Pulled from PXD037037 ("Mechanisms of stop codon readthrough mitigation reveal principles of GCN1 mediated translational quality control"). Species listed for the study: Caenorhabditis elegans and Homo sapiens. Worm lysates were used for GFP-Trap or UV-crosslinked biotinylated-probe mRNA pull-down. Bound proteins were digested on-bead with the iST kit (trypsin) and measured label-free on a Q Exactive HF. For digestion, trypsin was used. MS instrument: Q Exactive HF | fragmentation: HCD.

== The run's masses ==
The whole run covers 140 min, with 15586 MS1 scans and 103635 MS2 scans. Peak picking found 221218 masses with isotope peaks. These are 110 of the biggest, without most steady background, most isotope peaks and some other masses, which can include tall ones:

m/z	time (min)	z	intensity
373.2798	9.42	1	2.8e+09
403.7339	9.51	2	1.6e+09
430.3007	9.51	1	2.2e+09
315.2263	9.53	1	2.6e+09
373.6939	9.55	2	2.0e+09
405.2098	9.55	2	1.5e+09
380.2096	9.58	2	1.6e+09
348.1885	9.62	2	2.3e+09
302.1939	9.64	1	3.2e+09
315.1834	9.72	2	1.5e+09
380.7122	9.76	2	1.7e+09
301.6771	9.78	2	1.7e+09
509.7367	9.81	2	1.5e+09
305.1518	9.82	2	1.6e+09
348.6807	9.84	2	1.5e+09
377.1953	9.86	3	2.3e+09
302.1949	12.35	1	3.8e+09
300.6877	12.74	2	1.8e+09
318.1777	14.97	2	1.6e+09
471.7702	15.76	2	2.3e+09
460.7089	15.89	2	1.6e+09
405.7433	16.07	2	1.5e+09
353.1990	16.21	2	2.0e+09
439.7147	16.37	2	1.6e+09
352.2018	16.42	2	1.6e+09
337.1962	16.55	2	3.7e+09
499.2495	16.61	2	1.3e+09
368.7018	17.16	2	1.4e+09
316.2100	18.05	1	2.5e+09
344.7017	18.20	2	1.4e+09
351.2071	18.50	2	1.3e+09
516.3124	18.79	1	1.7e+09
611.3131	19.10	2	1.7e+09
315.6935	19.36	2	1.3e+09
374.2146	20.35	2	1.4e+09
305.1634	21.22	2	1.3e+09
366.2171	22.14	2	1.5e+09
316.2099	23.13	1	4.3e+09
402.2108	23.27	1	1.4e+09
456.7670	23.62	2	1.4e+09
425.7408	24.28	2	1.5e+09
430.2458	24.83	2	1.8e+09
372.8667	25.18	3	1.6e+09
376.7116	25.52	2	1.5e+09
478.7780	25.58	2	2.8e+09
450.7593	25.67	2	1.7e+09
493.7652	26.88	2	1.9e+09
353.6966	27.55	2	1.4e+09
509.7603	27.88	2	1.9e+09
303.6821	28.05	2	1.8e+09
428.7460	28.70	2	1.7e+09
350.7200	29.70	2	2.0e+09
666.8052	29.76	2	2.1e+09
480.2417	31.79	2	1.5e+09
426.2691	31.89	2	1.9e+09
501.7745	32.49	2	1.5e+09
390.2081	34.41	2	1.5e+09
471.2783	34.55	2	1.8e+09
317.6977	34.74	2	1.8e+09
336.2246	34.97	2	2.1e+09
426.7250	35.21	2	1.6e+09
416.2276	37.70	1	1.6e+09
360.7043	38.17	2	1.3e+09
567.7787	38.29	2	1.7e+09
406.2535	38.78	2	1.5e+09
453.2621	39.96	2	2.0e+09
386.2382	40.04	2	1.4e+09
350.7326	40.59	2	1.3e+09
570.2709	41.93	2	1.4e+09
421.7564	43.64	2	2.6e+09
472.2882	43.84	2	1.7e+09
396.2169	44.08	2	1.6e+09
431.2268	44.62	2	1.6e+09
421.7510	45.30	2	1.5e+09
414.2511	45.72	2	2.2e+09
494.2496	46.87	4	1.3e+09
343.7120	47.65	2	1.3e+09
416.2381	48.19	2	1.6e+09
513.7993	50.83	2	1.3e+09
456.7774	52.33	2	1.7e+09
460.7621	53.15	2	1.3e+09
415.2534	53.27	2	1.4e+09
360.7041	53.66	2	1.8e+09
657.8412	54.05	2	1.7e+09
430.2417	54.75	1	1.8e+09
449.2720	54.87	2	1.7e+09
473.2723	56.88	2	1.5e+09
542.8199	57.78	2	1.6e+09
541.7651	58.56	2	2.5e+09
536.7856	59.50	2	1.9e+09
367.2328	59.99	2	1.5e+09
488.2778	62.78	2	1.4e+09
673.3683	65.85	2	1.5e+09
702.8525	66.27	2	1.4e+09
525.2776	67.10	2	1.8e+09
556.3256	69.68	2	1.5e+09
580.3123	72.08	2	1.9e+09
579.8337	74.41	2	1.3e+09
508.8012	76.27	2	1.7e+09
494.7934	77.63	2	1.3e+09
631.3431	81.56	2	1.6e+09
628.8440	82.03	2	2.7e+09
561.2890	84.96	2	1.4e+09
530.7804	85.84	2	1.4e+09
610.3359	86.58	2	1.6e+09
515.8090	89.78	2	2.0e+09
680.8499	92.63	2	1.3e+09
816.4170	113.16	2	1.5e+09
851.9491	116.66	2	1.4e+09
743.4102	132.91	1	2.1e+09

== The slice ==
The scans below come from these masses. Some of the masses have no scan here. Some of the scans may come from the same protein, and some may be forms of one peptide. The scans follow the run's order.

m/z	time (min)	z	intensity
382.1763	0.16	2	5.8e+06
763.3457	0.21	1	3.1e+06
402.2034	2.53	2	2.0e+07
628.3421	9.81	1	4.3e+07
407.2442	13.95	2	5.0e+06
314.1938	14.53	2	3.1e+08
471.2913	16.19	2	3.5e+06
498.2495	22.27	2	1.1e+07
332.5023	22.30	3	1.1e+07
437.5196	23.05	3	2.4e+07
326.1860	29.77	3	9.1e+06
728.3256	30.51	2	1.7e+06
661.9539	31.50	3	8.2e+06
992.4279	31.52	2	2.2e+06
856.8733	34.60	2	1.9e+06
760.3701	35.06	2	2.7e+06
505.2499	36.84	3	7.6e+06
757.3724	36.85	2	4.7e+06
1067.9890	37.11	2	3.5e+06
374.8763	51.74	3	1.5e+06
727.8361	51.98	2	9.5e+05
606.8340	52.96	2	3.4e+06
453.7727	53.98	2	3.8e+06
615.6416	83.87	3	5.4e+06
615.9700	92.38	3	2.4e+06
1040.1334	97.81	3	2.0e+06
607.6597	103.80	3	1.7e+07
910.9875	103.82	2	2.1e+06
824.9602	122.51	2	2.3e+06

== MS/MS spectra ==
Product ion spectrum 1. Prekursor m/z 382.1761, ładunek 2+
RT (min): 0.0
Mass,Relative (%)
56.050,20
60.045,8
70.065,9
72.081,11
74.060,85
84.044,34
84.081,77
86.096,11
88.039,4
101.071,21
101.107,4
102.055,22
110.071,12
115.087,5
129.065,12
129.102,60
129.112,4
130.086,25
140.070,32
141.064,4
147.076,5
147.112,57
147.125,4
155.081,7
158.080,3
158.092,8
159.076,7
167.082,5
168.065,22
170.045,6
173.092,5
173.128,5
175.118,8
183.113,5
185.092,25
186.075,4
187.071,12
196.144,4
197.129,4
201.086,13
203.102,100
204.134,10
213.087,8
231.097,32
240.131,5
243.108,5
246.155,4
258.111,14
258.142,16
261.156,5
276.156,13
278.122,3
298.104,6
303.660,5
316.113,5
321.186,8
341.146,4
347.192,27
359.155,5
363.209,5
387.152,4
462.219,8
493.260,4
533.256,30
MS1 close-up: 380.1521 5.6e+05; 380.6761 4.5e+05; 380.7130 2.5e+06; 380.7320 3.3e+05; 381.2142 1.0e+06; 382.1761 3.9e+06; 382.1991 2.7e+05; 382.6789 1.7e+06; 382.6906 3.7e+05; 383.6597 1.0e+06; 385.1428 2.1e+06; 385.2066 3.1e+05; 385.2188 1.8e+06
Best match: TEADAEK
Confidence in the match: 0.95
From: Nucleolin (NCL, P19338, Homo sapiens)
Identified fragments: 74.060: a1, 84.044: imm. E-H2O, 84.081: imm. K-NH3, 88.039: imm. D, 101.107: imm. K, 102.055: imm. E, 129.102: y1-H2O, 130.086: y1-NH3, 147.112: y1, 159.076: int AD-CO, 173.092: int EA-CO, 187.071: int AD, 201.086: int EA, 203.102: a2, 213.087: b2-H2O, 231.097: b2, 258.142: y2-H2O, 276.156: y2, 298.104: int EAD-H2O, 316.113: int EAD, 347.192: y3, 387.152: int EADA, 462.219: y4, 533.256: y5

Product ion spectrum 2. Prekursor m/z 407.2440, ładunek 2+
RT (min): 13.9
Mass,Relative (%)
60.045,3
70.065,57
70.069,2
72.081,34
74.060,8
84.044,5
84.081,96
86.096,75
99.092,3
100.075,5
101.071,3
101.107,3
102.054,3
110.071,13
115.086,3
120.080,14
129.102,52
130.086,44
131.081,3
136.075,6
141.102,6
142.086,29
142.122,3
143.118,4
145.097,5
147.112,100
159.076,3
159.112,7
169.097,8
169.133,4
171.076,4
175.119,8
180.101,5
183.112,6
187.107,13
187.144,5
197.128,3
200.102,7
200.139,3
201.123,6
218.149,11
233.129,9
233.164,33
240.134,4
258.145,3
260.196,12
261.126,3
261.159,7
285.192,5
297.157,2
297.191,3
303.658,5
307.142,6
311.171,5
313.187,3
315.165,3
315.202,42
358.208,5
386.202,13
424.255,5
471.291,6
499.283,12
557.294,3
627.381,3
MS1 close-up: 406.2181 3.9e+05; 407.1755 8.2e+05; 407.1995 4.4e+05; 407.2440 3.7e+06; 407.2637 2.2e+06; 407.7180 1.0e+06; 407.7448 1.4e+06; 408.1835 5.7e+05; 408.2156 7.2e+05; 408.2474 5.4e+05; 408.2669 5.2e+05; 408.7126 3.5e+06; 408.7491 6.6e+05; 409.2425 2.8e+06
Best match: K[Carboxymethyl]GAAIPAK
Confidence in the match: 0.75
Lower-ranked matches: another sequence or form [0.25]
From: Nucleolin (NCL, P19338, Homo sapiens), if the peptide is right
Identified fragments: 70.065: imm. P, 84.081: imm. K-NH3, 86.096: imm. L/I, 101.107: imm. K, 129.102: y1-H2O, 130.086: y1-NH3, 141.102: int PA-CO, 147.112: y1, 159.112: a1, 169.097: int PA, 200.102: int GAA, 200.139: y2-H2O, 201.123: y2-NH3, 218.149: y2, 297.157: b3-H2O, 297.191: y3-H2O, 313.187: int GAAI, 315.165: b3, 315.202: y3, 358.208: a4, 386.202: b4, 471.291: a5, 499.283: b5, 627.381: y7

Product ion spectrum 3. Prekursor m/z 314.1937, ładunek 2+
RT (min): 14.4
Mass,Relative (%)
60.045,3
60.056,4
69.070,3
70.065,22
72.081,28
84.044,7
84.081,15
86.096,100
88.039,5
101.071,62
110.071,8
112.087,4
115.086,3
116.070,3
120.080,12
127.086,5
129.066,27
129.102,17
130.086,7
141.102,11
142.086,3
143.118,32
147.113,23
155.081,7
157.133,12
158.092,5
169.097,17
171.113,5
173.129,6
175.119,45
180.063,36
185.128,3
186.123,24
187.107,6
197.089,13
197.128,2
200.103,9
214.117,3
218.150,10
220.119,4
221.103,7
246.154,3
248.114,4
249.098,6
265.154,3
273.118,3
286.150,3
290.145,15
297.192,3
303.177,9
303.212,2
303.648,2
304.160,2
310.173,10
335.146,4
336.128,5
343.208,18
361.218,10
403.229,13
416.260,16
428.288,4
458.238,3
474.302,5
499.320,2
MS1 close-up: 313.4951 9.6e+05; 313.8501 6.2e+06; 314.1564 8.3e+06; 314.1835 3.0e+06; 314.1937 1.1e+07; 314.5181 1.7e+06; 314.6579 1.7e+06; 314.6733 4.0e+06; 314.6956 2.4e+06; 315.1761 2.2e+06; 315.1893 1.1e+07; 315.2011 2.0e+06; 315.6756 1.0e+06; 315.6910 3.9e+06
Best match: GAAIPAK
Confidence in the match: 0.80
Lower-ranked matches: another sequence or form [0.20]
From: Nucleolin (NCL, P19338, Homo sapiens), if the peptide is right
Identified fragments: 70.065: imm. P, 84.081: imm. K-NH3, 86.096: imm. L/I, 101.071: a2, 129.066: b2, 129.102: y1-H2O, 130.086: y1-NH3, 147.113: y1, 200.103: b3, 218.150: y2, 297.192: y3-H2O, 428.288: y4, 499.320: y5

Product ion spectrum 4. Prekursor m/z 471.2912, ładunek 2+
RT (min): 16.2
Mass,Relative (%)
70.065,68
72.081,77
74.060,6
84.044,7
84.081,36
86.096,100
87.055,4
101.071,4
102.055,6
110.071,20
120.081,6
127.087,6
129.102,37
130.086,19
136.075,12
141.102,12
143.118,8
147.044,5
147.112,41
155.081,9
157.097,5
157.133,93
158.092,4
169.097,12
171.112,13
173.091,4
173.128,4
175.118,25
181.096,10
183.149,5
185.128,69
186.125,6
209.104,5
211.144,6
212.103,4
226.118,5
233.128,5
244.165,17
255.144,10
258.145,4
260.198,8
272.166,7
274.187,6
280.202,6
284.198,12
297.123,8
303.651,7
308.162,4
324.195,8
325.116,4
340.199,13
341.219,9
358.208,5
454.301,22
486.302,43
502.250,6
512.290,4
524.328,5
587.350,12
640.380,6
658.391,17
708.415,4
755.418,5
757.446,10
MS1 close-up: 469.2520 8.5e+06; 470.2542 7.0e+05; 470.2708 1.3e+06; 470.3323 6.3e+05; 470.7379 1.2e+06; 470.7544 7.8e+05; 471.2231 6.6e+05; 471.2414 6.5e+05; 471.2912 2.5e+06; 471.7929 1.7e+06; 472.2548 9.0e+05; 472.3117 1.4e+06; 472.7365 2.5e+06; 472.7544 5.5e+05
Best match: ALVATPGK[Carbamidomethyl]K
Confidence in the match: 0.70
Lower-ranked matches: another sequence or form [0.30]
From: Nucleolin (NCL, P19338, Homo sapiens), if the peptide is right
Identified fragments: 70.065: imm. P, 72.081: imm. V, 74.060: imm. T, 84.081: imm. K-NH3, 86.096: imm. L/I, 127.087: int PG-CO, 129.102: y1-H2O, 130.086: y1-NH3, 143.118: int VA-CO, 147.112: y1, 155.081: int PG, 157.133: a2, 171.112: int VA, 173.091: int AT, 185.128: b2, 284.198: b3, 340.199: int PGK[Carbamidomethyl], 486.302: y4, 587.350: y5, 640.380: y6-H2O, 658.391: y6

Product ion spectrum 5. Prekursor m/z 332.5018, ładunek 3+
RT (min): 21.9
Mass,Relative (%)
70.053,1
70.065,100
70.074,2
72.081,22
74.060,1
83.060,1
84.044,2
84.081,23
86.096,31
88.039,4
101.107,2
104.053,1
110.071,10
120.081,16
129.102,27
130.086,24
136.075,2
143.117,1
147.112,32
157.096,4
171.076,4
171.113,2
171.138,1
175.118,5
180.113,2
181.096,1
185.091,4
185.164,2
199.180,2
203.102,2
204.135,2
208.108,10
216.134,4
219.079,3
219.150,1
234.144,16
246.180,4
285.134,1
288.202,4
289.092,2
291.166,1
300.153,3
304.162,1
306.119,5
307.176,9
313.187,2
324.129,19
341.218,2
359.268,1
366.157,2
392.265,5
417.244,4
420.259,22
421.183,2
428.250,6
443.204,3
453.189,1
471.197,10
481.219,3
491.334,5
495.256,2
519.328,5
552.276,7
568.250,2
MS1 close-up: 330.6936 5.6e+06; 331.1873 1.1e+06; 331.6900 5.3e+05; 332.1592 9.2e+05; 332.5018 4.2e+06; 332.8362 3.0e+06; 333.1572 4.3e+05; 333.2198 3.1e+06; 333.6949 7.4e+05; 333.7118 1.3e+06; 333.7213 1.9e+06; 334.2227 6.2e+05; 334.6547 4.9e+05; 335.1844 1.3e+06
Best match: DAHFPPPSK
Confidence in the match: 0.98
From: OCIA domain-containing protein 2 (OCIAD2, Q56VL3, Homo sapiens)
Identified fragments: 70.065: imm. P, 74.060: y1++, 84.081: imm. K-NH3, 88.039: a1, 101.107: imm. K, 110.071: imm. H, 120.081: imm. F, 129.102: y1-H2O, 130.086: y1-NH3, 147.112: y1, 157.096: y3-H2O++, 185.091: int PS, 216.134: y2-H2O, 234.144: y2, 285.134: int HF, 306.119: b3-H2O, 313.187: y3-H2O, 324.129: b3, 428.250: y4, 443.204: a4, 453.189: b4-H2O, 471.197: b4, 568.250: b5

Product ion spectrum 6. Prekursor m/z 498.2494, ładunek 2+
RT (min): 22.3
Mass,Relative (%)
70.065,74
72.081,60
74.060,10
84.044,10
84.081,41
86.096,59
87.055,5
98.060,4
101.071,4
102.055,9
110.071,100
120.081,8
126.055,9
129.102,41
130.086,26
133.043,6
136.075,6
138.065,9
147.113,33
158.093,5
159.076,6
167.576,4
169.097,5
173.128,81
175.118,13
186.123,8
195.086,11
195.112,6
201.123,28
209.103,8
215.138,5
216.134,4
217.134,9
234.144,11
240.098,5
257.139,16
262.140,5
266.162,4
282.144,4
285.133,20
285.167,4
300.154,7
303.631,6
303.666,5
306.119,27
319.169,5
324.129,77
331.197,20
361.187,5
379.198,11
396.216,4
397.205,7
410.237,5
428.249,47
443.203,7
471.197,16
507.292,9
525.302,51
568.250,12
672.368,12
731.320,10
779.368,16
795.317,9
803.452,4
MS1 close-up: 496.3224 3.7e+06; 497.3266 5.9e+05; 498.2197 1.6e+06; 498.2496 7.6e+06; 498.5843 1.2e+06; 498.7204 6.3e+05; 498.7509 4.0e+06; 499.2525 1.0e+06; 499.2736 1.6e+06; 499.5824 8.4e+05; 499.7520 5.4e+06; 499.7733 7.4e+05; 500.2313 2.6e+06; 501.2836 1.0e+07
Same neutral mass as scan 5, in a different charge state and at about the same time. Shared peaks include that scan's b3, b4, b5, y1, y2 and y4.
Best match: DAHFPPPSK
Confidence in the match: 0.99
From: OCIA domain-containing protein 2 (OCIAD2, Q56VL3, Homo sapiens)
Identified fragments: 70.065: imm. P, 84.081: imm. K-NH3, 110.071: imm. H, 120.081: imm. F, 129.102: y1-H2O, 130.086: y1-NH3, 147.113: y1, 159.076: a2, 195.112: int PP, 209.103: int AH, 216.134: y2-H2O, 234.144: y2, 257.139: int HF-CO, 282.144: int PPS, 285.133: int HF, 306.119: b3-H2O, 324.129: b3, 331.197: y3, 379.198: int PPPS, 396.216: y7-H2O++, 410.237: y4-H2O, 428.249: y4, 443.203: a4, 471.197: b4, 507.292: y5-H2O, 525.302: y5, 568.250: b5, 672.368: y6

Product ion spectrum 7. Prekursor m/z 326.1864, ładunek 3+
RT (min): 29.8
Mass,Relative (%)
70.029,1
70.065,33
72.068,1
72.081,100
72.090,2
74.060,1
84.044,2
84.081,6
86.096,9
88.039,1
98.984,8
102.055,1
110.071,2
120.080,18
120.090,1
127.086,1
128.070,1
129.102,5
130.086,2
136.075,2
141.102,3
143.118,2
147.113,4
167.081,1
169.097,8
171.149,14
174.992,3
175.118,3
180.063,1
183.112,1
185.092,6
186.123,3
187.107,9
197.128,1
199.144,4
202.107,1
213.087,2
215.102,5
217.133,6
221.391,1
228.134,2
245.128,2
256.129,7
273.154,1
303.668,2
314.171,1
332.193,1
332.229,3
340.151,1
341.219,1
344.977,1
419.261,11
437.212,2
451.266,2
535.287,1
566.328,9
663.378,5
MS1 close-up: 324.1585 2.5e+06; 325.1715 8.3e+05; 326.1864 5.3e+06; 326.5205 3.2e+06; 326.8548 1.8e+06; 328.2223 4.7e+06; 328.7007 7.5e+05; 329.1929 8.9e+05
Best match: unidentified

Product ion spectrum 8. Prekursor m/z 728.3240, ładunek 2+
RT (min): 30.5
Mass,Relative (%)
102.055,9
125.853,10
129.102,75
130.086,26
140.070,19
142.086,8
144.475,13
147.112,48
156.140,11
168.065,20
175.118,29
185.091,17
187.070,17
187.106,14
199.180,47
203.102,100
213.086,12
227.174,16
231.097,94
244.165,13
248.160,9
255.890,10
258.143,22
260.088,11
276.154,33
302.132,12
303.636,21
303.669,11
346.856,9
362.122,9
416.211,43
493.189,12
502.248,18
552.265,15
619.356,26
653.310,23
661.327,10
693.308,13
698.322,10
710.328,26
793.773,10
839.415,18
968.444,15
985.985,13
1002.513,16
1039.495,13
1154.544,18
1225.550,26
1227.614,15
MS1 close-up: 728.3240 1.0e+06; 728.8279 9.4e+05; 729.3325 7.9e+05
Compared with scan 1, the neutral mass is about 692.30 Da heavier. Recurring here: scan 1's b2, y1 and y2. Moved by the same mass: that scan's y3 to 1039.495 (y8 here), y5 to 1225.550 (y10 here).
Best match: TEADAEK[Carboxymethyl]TFEEK
Confidence in the match: 0.75
Lower-ranked matches: another sequence or form [0.25]
From: Nucleolin (NCL, P19338, Homo sapiens), if the peptide is right
Identified fragments: 102.055: imm. E, 129.102: y1-H2O, 130.086: y1-NH3, 147.112: y1, 187.070: int AD, 203.102: a2, 213.086: b2-H2O, 231.097: b2, 258.143: y2-H2O, 276.154: y2, 302.132: b3, 552.265: y4, 653.310: y5, 839.415: y6, 968.444: y7, 1039.495: y8, 1154.544: y9, 1225.550: y10

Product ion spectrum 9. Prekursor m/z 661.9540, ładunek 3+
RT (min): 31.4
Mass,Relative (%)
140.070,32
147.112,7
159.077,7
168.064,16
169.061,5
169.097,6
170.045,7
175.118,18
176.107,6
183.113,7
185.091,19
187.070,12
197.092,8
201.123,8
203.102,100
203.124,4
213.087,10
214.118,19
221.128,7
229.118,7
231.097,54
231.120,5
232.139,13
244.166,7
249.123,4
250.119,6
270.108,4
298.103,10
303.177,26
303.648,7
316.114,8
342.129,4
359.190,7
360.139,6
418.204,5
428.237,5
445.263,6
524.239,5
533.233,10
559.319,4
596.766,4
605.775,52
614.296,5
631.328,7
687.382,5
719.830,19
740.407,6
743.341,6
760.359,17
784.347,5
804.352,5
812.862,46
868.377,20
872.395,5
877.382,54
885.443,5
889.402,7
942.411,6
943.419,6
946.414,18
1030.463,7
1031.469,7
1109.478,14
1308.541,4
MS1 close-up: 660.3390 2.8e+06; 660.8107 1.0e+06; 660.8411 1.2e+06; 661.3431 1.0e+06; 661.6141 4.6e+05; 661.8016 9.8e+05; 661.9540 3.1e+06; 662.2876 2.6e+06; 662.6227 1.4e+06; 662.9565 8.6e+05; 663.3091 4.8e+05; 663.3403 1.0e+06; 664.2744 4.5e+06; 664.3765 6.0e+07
Best match: TEEGEIDYSAEEGENRR
Confidence in the match: 0.99
From: Heterogeneous nuclear ribonucleoprotein L-like (HNRNPLL, Q8WVV9, Homo sapiens)
Identified fragments: 159.077: int SA, 169.061: int EG-H2O, 175.118: y1, 187.070: int EG, 201.123: int ID-CO, 203.102: a2, 213.087: b2-H2O, 229.118: int ID, 231.097: b2, 298.103: int EEG-H2O, 316.114: int EEG, 342.129: b3-H2O, 360.139: b3, 428.237: y3-NH3, 445.263: y3, 524.239: y9++, 596.766: y10-H2O++, 605.775: y10++, 614.296: y5-NH3, 631.328: y5, 719.830: y12++, 743.341: y6-NH3, 760.359: y6, 784.347: y13++, 804.352: y14-NH3++, 812.862: y14++, 868.377: y15-H2O++, 877.382: y15++, 889.402: y7, 943.419: y8-NH3, 1030.463: y9-NH3, 1031.469: y9-NH3 isotope, 1308.541: y11-NH3

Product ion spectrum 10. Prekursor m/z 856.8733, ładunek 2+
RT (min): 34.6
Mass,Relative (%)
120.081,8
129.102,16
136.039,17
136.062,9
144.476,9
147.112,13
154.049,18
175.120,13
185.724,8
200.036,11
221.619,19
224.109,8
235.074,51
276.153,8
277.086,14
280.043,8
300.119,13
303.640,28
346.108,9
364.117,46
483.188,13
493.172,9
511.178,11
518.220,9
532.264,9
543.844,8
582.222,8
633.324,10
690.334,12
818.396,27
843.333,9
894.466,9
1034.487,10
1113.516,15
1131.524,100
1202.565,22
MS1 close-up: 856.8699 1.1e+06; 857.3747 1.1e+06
Best match: SM[Oxidation]EFAPSEGAGTQDAAK
Confidence in the match: 0.99
From: Protein CASP (CUX1, Q13948, Homo sapiens)
Identified fragments: 120.081: imm. F, 129.102: y1-H2O, 147.112: y1, 235.074: b2, 277.086: int M[Oxidation]E, 300.119: b3-CH4SO, 346.108: b3-H2O, 364.117: b3, 483.188: a4, 493.172: b4-H2O, 511.178: b4, 518.220: b5-CH4SO, 532.264: y5, 582.222: b5, 633.324: y6, 690.334: y7, 818.396: y9, 1034.487: y11, 1113.516: y12-H2O, 1131.524: y12, 1202.565: y13

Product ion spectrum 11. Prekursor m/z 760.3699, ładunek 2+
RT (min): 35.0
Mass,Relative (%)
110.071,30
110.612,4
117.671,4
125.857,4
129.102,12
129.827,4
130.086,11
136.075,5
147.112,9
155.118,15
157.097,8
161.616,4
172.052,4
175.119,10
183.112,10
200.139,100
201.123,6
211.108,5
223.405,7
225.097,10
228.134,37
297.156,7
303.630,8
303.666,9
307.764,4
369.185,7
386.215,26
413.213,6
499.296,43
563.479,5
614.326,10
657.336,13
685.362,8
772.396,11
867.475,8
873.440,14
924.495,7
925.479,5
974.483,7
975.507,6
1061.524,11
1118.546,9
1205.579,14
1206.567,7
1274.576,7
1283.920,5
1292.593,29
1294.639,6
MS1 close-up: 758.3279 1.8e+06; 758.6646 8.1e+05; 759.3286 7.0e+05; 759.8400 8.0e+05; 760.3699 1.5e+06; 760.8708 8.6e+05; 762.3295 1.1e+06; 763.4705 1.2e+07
Best match: NISSGSTTSADLPNR
Confidence in the match: 0.99
From: Spindle and centriole-associated protein 1 (SPICE1, Q8N0Z3, Homo sapiens)
Identified fragments: 175.119: y1, 183.112: int IS-H2O, 200.139: a2, 201.123: int IS, 211.108: b2-NH3, 228.134: b2, 297.156: b3-H2O, 369.185: y3-NH3, 386.215: y3, 499.296: y4, 614.326: y5, 685.362: y6, 772.396: y7, 873.440: y8, 974.483: y9, 1061.524: y10, 1118.546: y11, 1205.579: y12

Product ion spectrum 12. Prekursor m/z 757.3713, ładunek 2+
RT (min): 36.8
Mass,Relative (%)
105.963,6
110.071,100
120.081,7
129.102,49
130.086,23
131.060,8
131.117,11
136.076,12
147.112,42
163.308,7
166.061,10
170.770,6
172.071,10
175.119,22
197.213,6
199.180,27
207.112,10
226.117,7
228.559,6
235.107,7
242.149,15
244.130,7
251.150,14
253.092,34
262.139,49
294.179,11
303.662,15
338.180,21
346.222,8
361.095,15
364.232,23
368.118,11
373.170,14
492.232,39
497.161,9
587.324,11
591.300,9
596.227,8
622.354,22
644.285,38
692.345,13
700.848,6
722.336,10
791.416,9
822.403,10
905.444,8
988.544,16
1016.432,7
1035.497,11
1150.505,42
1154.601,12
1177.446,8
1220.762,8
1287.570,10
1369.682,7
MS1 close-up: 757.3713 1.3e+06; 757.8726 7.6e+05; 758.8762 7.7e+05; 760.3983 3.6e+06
Best match: ILHDDEVTVTEDK
Confidence in the match: 0.99
From: Large ribosomal subunit protein P1 (RPLP1, P05386, Homo sapiens)
Identified fragments: 110.071: imm. H, 129.102: y1-H2O, 130.086: y1-NH3, 147.112: y1, 199.180: a2, 244.130: y2-H2O, 251.150: int LH, 253.092: int HD, 262.139: y2, 346.222: b3-H2O, 364.232: b3, 368.118: int HDD, 373.170: y3-H2O, 492.232: y4, 497.161: int HDDE, 591.300: y5, 644.285: y11++, 692.345: y6, 791.416: y7, 822.403: b7, 905.444: b8-H2O, 1035.497: y9, 1150.505: y10, 1287.570: y11

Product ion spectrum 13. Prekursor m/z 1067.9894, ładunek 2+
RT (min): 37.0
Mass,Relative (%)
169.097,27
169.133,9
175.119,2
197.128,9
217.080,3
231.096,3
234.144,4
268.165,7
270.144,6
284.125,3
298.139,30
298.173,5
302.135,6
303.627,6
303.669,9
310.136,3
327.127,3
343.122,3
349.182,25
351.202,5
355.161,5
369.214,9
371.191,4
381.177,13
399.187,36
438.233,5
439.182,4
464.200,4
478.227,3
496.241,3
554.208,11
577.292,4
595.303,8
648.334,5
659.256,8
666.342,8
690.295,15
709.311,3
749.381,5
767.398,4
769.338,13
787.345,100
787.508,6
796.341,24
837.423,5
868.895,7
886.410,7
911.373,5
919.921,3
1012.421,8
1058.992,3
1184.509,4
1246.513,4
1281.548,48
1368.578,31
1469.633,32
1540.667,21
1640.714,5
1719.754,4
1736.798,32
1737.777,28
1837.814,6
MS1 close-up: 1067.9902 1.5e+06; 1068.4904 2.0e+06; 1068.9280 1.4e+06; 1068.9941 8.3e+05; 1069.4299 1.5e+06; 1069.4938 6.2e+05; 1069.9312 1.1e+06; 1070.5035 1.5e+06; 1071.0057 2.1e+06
Best match: PAETPVATSPTATDSTSGDSSR
Confidence in the match: 0.99
From: UV excision repair protein RAD23 homolog B (RAD23B, P54727, Homo sapiens)
Identified fragments: 169.097: b2, 169.133: int PV-CO, 175.119: y1, 197.128: int PV, 217.080: int TD, 231.096: int ET, 268.165: int PVA, 270.144: a3, 284.125: int AET-H2O, 298.139: b3, 298.173: int TPV, 302.135: int AET, 349.182: y3, 369.214: int TPVA, 371.191: a4, 381.177: b4-H2O, 399.187: b4, 478.227: b5-H2O, 496.241: b5, 577.292: b6-H2O, 595.303: b6, 648.334: b7-H2O, 666.342: b7, 709.311: y7, 749.381: b8-H2O, 767.398: b8, 796.341: y8, 868.895: y18++, 911.373: y9, 1012.421: y10, 1058.992: p-H2O++, 1184.509: y12, 1281.548: y13, 1368.578: y14, 1469.633: y15, 1540.667: y16, 1719.754: y18-NH3, 1736.798: y18, 1837.814: y19

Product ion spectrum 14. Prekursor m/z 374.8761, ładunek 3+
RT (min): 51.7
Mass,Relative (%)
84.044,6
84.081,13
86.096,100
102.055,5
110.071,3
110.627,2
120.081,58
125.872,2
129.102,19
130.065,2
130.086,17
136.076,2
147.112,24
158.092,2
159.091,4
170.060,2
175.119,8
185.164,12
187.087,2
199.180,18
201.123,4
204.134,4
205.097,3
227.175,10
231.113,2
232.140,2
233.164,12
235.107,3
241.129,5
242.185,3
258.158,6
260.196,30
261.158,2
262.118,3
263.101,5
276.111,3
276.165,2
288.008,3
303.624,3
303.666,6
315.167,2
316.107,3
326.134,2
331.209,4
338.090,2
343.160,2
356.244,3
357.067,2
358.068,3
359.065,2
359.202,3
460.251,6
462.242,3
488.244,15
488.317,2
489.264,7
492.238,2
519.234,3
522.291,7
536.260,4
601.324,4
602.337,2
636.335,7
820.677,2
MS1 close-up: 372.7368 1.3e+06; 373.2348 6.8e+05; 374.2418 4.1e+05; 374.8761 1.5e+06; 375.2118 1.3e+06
Best match: TRTELFDLK
Confidence in the match: 0.99
From: Protein CASP (CUX1, Q13948, Homo sapiens)
Identified fragments: 84.044: imm. E-H2O, 84.081: imm. K-NH3, 86.096: imm. L/I, 102.055: imm. E, 120.081: imm. F, 129.102: y1-H2O, 130.086: y1-NH3, 147.112: y1, 233.164: int LF-CO, 235.107: int FD-CO, 241.129: b2-NH3, 242.185: y2-H2O, 258.158: b2, 260.196: y2, 261.158: int LF, 263.101: int FD, 331.209: a3, 359.202: b3, 460.251: a4, 488.244: b4, 522.291: y4, 601.324: b5

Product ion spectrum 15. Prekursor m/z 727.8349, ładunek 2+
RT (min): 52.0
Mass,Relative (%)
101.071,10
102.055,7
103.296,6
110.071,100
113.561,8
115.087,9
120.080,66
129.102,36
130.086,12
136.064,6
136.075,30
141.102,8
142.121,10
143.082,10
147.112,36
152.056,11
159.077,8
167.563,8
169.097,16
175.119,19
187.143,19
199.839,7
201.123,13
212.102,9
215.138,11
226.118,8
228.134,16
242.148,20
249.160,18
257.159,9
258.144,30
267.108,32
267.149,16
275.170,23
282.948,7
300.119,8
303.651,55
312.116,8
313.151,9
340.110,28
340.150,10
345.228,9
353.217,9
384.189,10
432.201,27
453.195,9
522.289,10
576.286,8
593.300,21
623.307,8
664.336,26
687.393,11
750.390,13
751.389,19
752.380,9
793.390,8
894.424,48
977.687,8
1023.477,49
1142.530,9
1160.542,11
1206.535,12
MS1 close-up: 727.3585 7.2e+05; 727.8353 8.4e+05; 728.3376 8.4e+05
Best match: no peptide assigned

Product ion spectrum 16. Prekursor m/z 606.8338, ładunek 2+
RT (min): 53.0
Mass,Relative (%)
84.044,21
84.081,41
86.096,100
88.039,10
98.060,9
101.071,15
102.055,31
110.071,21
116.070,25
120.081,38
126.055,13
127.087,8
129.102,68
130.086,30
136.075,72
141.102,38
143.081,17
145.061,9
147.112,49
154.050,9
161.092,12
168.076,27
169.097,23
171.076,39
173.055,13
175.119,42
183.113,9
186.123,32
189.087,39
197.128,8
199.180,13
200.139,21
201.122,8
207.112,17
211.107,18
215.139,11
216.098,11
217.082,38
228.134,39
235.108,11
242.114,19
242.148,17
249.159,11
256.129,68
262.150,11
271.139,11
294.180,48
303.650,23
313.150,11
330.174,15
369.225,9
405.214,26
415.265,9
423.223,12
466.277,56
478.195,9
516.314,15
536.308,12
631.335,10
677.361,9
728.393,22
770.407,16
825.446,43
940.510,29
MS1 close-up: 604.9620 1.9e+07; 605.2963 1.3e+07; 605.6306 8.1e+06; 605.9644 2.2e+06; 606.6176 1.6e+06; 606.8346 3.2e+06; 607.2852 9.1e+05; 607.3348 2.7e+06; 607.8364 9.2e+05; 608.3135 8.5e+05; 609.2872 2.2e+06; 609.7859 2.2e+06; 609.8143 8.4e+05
Best match: SK[Carbamidomethyl]GIAYIEFK
Confidence in the match: 0.60
Lower-ranked matches: [Carbamidomethyl]-SKGIAYIEFK [0.25]
Too few site-determining ions to place the modification firmly.
From: Nucleolin (NCL, P19338, Homo sapiens)
Identified fragments (first sequence): 84.044: imm. E-H2O, 84.081: imm. K-NH3, 86.096: imm. L/I, 102.055: imm. E, 120.081: imm. F, 129.102: y1-H2O, 130.086: y1-NH3, 136.075: imm. Y, 147.112: y1, 242.148: int GIA, 256.129: b2-NH3, 294.180: y2, 313.150: b3-NH3, 330.174: b3, 405.214: y3-H2O, 423.223: y3, 536.308: y4, 677.361: b6, 770.407: y6, 940.510: y8

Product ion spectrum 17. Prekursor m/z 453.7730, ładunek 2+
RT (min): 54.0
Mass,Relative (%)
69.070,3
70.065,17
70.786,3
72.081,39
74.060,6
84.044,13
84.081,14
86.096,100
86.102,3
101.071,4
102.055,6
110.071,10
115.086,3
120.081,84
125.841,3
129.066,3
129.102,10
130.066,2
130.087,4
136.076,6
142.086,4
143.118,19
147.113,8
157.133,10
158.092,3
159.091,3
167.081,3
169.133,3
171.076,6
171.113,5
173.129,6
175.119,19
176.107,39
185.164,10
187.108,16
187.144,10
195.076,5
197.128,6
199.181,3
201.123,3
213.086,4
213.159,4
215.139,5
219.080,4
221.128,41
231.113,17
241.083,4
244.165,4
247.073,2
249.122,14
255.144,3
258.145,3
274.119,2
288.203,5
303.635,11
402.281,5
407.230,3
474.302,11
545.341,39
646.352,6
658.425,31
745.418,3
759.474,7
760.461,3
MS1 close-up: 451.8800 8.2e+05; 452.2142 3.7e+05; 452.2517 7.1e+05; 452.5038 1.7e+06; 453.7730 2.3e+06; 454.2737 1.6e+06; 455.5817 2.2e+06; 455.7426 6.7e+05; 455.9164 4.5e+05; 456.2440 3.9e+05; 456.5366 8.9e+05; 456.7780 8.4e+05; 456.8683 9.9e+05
Best match: TFIKELR
Confidence in the match: 0.80
Lower-ranked matches: another sequence or form [0.20]
From: Lysine-specific demethylase 7A (KDM7A, Q6ZMT4, Homo sapiens), if the peptide is right
Identified fragments: 74.060: a1, 84.044: imm. E-H2O, 84.081: imm. K-NH3, 86.096: imm. L/I, 102.055: imm. E, 120.081: imm. F, 158.092: y1-NH3, 175.119: y1, 221.128: a2, 231.113: b2-H2O, 249.122: b2, 258.145: int KE, 288.203: y2, 545.341: y4, 658.425: y5

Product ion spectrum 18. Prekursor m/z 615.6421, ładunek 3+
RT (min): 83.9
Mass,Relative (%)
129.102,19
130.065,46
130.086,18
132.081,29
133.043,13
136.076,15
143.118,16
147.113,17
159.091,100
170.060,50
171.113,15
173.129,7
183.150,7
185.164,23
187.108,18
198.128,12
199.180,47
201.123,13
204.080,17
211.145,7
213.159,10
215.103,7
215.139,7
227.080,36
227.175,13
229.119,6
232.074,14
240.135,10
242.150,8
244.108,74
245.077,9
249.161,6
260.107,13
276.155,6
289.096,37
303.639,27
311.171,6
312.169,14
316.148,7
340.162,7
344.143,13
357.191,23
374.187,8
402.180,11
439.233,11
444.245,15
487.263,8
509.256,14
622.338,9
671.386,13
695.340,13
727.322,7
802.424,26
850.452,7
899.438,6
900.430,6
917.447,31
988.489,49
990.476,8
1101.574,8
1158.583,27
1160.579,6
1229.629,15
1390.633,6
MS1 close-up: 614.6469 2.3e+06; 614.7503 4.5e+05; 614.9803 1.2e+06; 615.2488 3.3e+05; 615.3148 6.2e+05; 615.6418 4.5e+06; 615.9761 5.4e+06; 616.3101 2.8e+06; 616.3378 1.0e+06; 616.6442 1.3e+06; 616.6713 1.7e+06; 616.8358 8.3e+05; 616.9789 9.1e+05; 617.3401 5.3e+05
Best match: WGLVC[Carbamidomethyl]AGLADMARPAEK
Confidence in the match: 0.99
From: Mitochondrial pyruvate carrier 2 (MPC2, O95563, Homo sapiens)
Identified fragments: 129.102: y1-H2O, 130.086: y1-NH3, 133.043: imm. C(cam), 147.113: y1, 159.091: imm. W, 242.150: int AGL, 244.108: b2, 276.155: y2, 289.096: int C[Carbamidomethyl]AG, 357.191: b3, 402.180: int C[Carbamidomethyl]AGL, 444.245: y4, 671.386: y6, 695.340: y13++, 802.424: y7, 899.438: y8-H2O, 900.430: y8-NH3, 917.447: y8, 988.489: y9, 1101.574: y10, 1158.583: y11, 1229.629: y12

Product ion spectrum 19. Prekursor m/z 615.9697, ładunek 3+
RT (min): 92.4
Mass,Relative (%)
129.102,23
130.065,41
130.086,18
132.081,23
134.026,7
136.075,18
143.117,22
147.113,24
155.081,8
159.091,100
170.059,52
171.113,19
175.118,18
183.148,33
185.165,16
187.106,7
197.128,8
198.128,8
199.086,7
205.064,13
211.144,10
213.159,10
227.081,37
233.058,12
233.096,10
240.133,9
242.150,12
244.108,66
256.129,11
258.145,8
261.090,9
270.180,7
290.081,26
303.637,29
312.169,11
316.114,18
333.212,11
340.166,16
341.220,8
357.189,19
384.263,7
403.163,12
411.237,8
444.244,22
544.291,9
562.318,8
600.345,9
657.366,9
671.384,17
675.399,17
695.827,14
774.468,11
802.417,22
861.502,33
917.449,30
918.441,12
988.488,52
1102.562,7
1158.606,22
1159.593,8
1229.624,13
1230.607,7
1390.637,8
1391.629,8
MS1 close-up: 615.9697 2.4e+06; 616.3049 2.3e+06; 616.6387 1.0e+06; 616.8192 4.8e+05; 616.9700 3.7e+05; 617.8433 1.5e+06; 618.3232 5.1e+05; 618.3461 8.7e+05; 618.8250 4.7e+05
Best match: no peptide assigned

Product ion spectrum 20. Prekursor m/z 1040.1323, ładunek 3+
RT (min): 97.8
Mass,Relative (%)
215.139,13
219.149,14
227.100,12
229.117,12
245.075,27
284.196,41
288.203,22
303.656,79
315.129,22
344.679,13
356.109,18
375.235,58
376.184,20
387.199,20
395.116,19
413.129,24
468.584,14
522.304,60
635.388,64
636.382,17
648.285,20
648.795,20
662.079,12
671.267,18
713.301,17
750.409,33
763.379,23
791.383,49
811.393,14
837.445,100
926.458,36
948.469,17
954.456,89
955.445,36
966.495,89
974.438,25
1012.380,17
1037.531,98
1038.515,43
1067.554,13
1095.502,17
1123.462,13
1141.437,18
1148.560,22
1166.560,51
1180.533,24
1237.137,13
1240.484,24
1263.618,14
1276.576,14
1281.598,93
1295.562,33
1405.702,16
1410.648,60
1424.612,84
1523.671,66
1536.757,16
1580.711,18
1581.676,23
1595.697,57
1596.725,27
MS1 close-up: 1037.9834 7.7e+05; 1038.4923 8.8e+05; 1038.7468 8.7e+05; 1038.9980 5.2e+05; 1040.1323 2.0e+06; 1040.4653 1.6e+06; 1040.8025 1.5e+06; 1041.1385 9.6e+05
Best match: ALVLD[Dehydrated]C[Carbamidomethyl]HYPEDEVGQEDEAESDIFSIR
Confidence in the match: 0.85
Lower-ranked matches: another sequence or form [0.15]
From: Complement component 1 Q subcomponent-binding protein, mitochondrial (C1QBP, Q07021, Homo sapiens)
Identified fragments: 227.100: int PE, 229.117: int EV, 245.075: int ED, 284.196: b3, 288.203: y2, 315.129: int GQE, 375.235: y3, 376.184: int DIF, 387.199: b7-H2O++, 522.304: y4, 635.388: y5, 648.285: b11++, 750.409: y6, 791.383: b7, 837.445: y7, 926.458: a8, 948.469: y8-H2O, 954.456: b8, 966.495: y8, 1037.531: y9, 1148.560: y10-H2O, 1166.560: y10, 1180.533: b10, 1281.598: y11, 1295.562: b11, 1410.648: y12, 1424.612: b12, 1523.671: b13, 1580.711: b14, 1595.697: y14

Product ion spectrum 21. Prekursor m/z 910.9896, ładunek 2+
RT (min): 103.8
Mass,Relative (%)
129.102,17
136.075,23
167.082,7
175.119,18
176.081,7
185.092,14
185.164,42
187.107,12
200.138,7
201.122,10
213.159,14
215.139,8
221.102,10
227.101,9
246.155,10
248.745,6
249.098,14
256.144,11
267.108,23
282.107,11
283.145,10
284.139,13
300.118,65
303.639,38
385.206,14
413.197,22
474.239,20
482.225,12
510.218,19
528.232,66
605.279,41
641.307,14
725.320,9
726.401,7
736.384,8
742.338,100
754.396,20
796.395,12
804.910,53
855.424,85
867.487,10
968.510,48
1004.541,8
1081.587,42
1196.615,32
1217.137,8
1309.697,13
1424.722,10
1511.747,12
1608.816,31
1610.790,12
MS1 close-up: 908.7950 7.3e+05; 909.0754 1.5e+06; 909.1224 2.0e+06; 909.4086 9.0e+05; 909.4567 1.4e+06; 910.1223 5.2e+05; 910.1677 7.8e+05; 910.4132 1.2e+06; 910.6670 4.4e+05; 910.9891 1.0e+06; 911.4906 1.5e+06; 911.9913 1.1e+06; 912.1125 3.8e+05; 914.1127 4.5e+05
Best match: VLPSDLDLLLHMNNAR
Confidence in the match: 0.99
From: Protein THEM6 (THEM6, Q8WUY1, Homo sapiens)
Identified fragments: 167.082: int PS-H2O, 175.119: y1, 185.092: int PS, 185.164: a2, 213.159: b2, 246.155: y2, 282.107: int PSD-H2O, 300.118: int PSD, 474.239: y4, 605.279: y5, 641.307: int PSDLDL, 725.320: y6-NH3, 742.338: y6, 796.395: y14-NH3++, 804.910: y14++, 855.424: y7, 968.510: y8, 1081.587: y9, 1196.615: y10, 1309.697: y11, 1424.722: y12, 1511.747: y13, 1608.816: y14

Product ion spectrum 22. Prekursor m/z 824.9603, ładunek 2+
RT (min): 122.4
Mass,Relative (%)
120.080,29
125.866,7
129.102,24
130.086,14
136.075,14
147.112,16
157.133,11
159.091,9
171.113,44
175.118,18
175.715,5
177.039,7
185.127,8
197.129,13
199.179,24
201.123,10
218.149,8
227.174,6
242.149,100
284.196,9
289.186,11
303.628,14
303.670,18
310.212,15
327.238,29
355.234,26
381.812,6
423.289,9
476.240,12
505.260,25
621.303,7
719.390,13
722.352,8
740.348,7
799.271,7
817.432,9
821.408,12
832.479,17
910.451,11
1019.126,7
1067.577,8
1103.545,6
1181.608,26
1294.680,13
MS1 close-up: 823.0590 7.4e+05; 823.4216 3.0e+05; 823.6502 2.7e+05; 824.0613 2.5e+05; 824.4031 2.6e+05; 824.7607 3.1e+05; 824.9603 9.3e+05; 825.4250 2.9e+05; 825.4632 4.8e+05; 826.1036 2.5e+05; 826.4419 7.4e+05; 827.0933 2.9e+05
Best match: LGALLDSFITISEAAK
Confidence in the match: 0.99
From: Protein CUSTOS (CUSTOS, Q96C57, Homo sapiens)
Identified fragments: 120.080: imm. F, 129.102: y1-H2O, 130.086: y1-NH3, 147.112: y1, 157.133: int AL-CO, 171.113: b2, 185.127: int AL, 199.179: int LL-CO, 201.123: y2-NH3, 218.149: y2, 227.174: int LL, 242.149: b3, 289.186: y3, 327.238: a4, 355.234: b4, 505.260: y5, 719.390: y7, 832.479: y8, 1181.608: y11, 1294.680: y12

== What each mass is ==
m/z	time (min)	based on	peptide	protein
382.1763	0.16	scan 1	TEADAEK	NCL
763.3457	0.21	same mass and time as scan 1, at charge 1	TEADAEK	NCL
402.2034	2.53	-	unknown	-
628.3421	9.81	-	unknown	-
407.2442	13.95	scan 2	K[Carboxymethyl]GAAIPAK (uncertain)	NCL, if the peptide is right
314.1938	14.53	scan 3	GAAIPAK (uncertain)	NCL, if the peptide is right
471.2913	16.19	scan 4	ALVATPGK[Carbamidomethyl]K (uncertain)	NCL, if the peptide is right
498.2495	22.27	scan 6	DAHFPPPSK	OCIAD2
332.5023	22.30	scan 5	DAHFPPPSK	OCIAD2
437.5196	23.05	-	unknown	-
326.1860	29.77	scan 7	unknown	-
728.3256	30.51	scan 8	TEADAEK[Carboxymethyl]TFEEK (uncertain)	NCL, if the peptide is right
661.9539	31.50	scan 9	TEEGEIDYSAEEGENRR	HNRNPLL
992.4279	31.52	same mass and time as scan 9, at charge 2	TEEGEIDYSAEEGENRR	HNRNPLL
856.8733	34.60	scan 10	SM[Oxidation]EFAPSEGAGTQDAAK	CUX1
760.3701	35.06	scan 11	NISSGSTTSADLPNR	SPICE1
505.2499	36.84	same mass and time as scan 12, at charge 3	ILHDDEVTVTEDK	RPLP1
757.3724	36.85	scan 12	ILHDDEVTVTEDK	RPLP1
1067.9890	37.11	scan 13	PAETPVATSPTATDSTSGDSSR	RAD23B
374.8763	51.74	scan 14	TRTELFDLK	CUX1
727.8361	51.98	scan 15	unknown	-
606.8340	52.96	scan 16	SK[Carbamidomethyl]GIAYIEFK (site uncertain)	NCL
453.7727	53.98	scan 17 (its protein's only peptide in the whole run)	TFIKELR (uncertain)	KDM7A, if the peptide is right (rests on one peptide)
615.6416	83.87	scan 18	WGLVC[Carbamidomethyl]AGLADMARPAEK	MPC2
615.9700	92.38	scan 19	unknown	-
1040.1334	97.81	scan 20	ALVLD[Dehydrated]C[Carbamidomethyl]HYPEDEVGQEDEAESDIFSIR	C1QBP
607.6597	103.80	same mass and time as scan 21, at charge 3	VLPSDLDLLLHMNNAR	THEM6
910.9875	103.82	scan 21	VLPSDLDLLLHMNNAR	THEM6
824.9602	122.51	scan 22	LGALLDSFITISEAAK	CUSTOS

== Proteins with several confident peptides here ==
- Scans 1 and 16: 2 peptides of Nucleolin (NCL, P19338, Homo sapiens). These scans cover residues 428-444 of its 710 residues. Scans 2, 3, 4 and 8 may belong here too.
- Scans 10 and 14: 2 peptides of Protein CASP (CUX1, Q13948, Homo sapiens). These scans cover residues 218-226 and 374-390 of its 678 residues.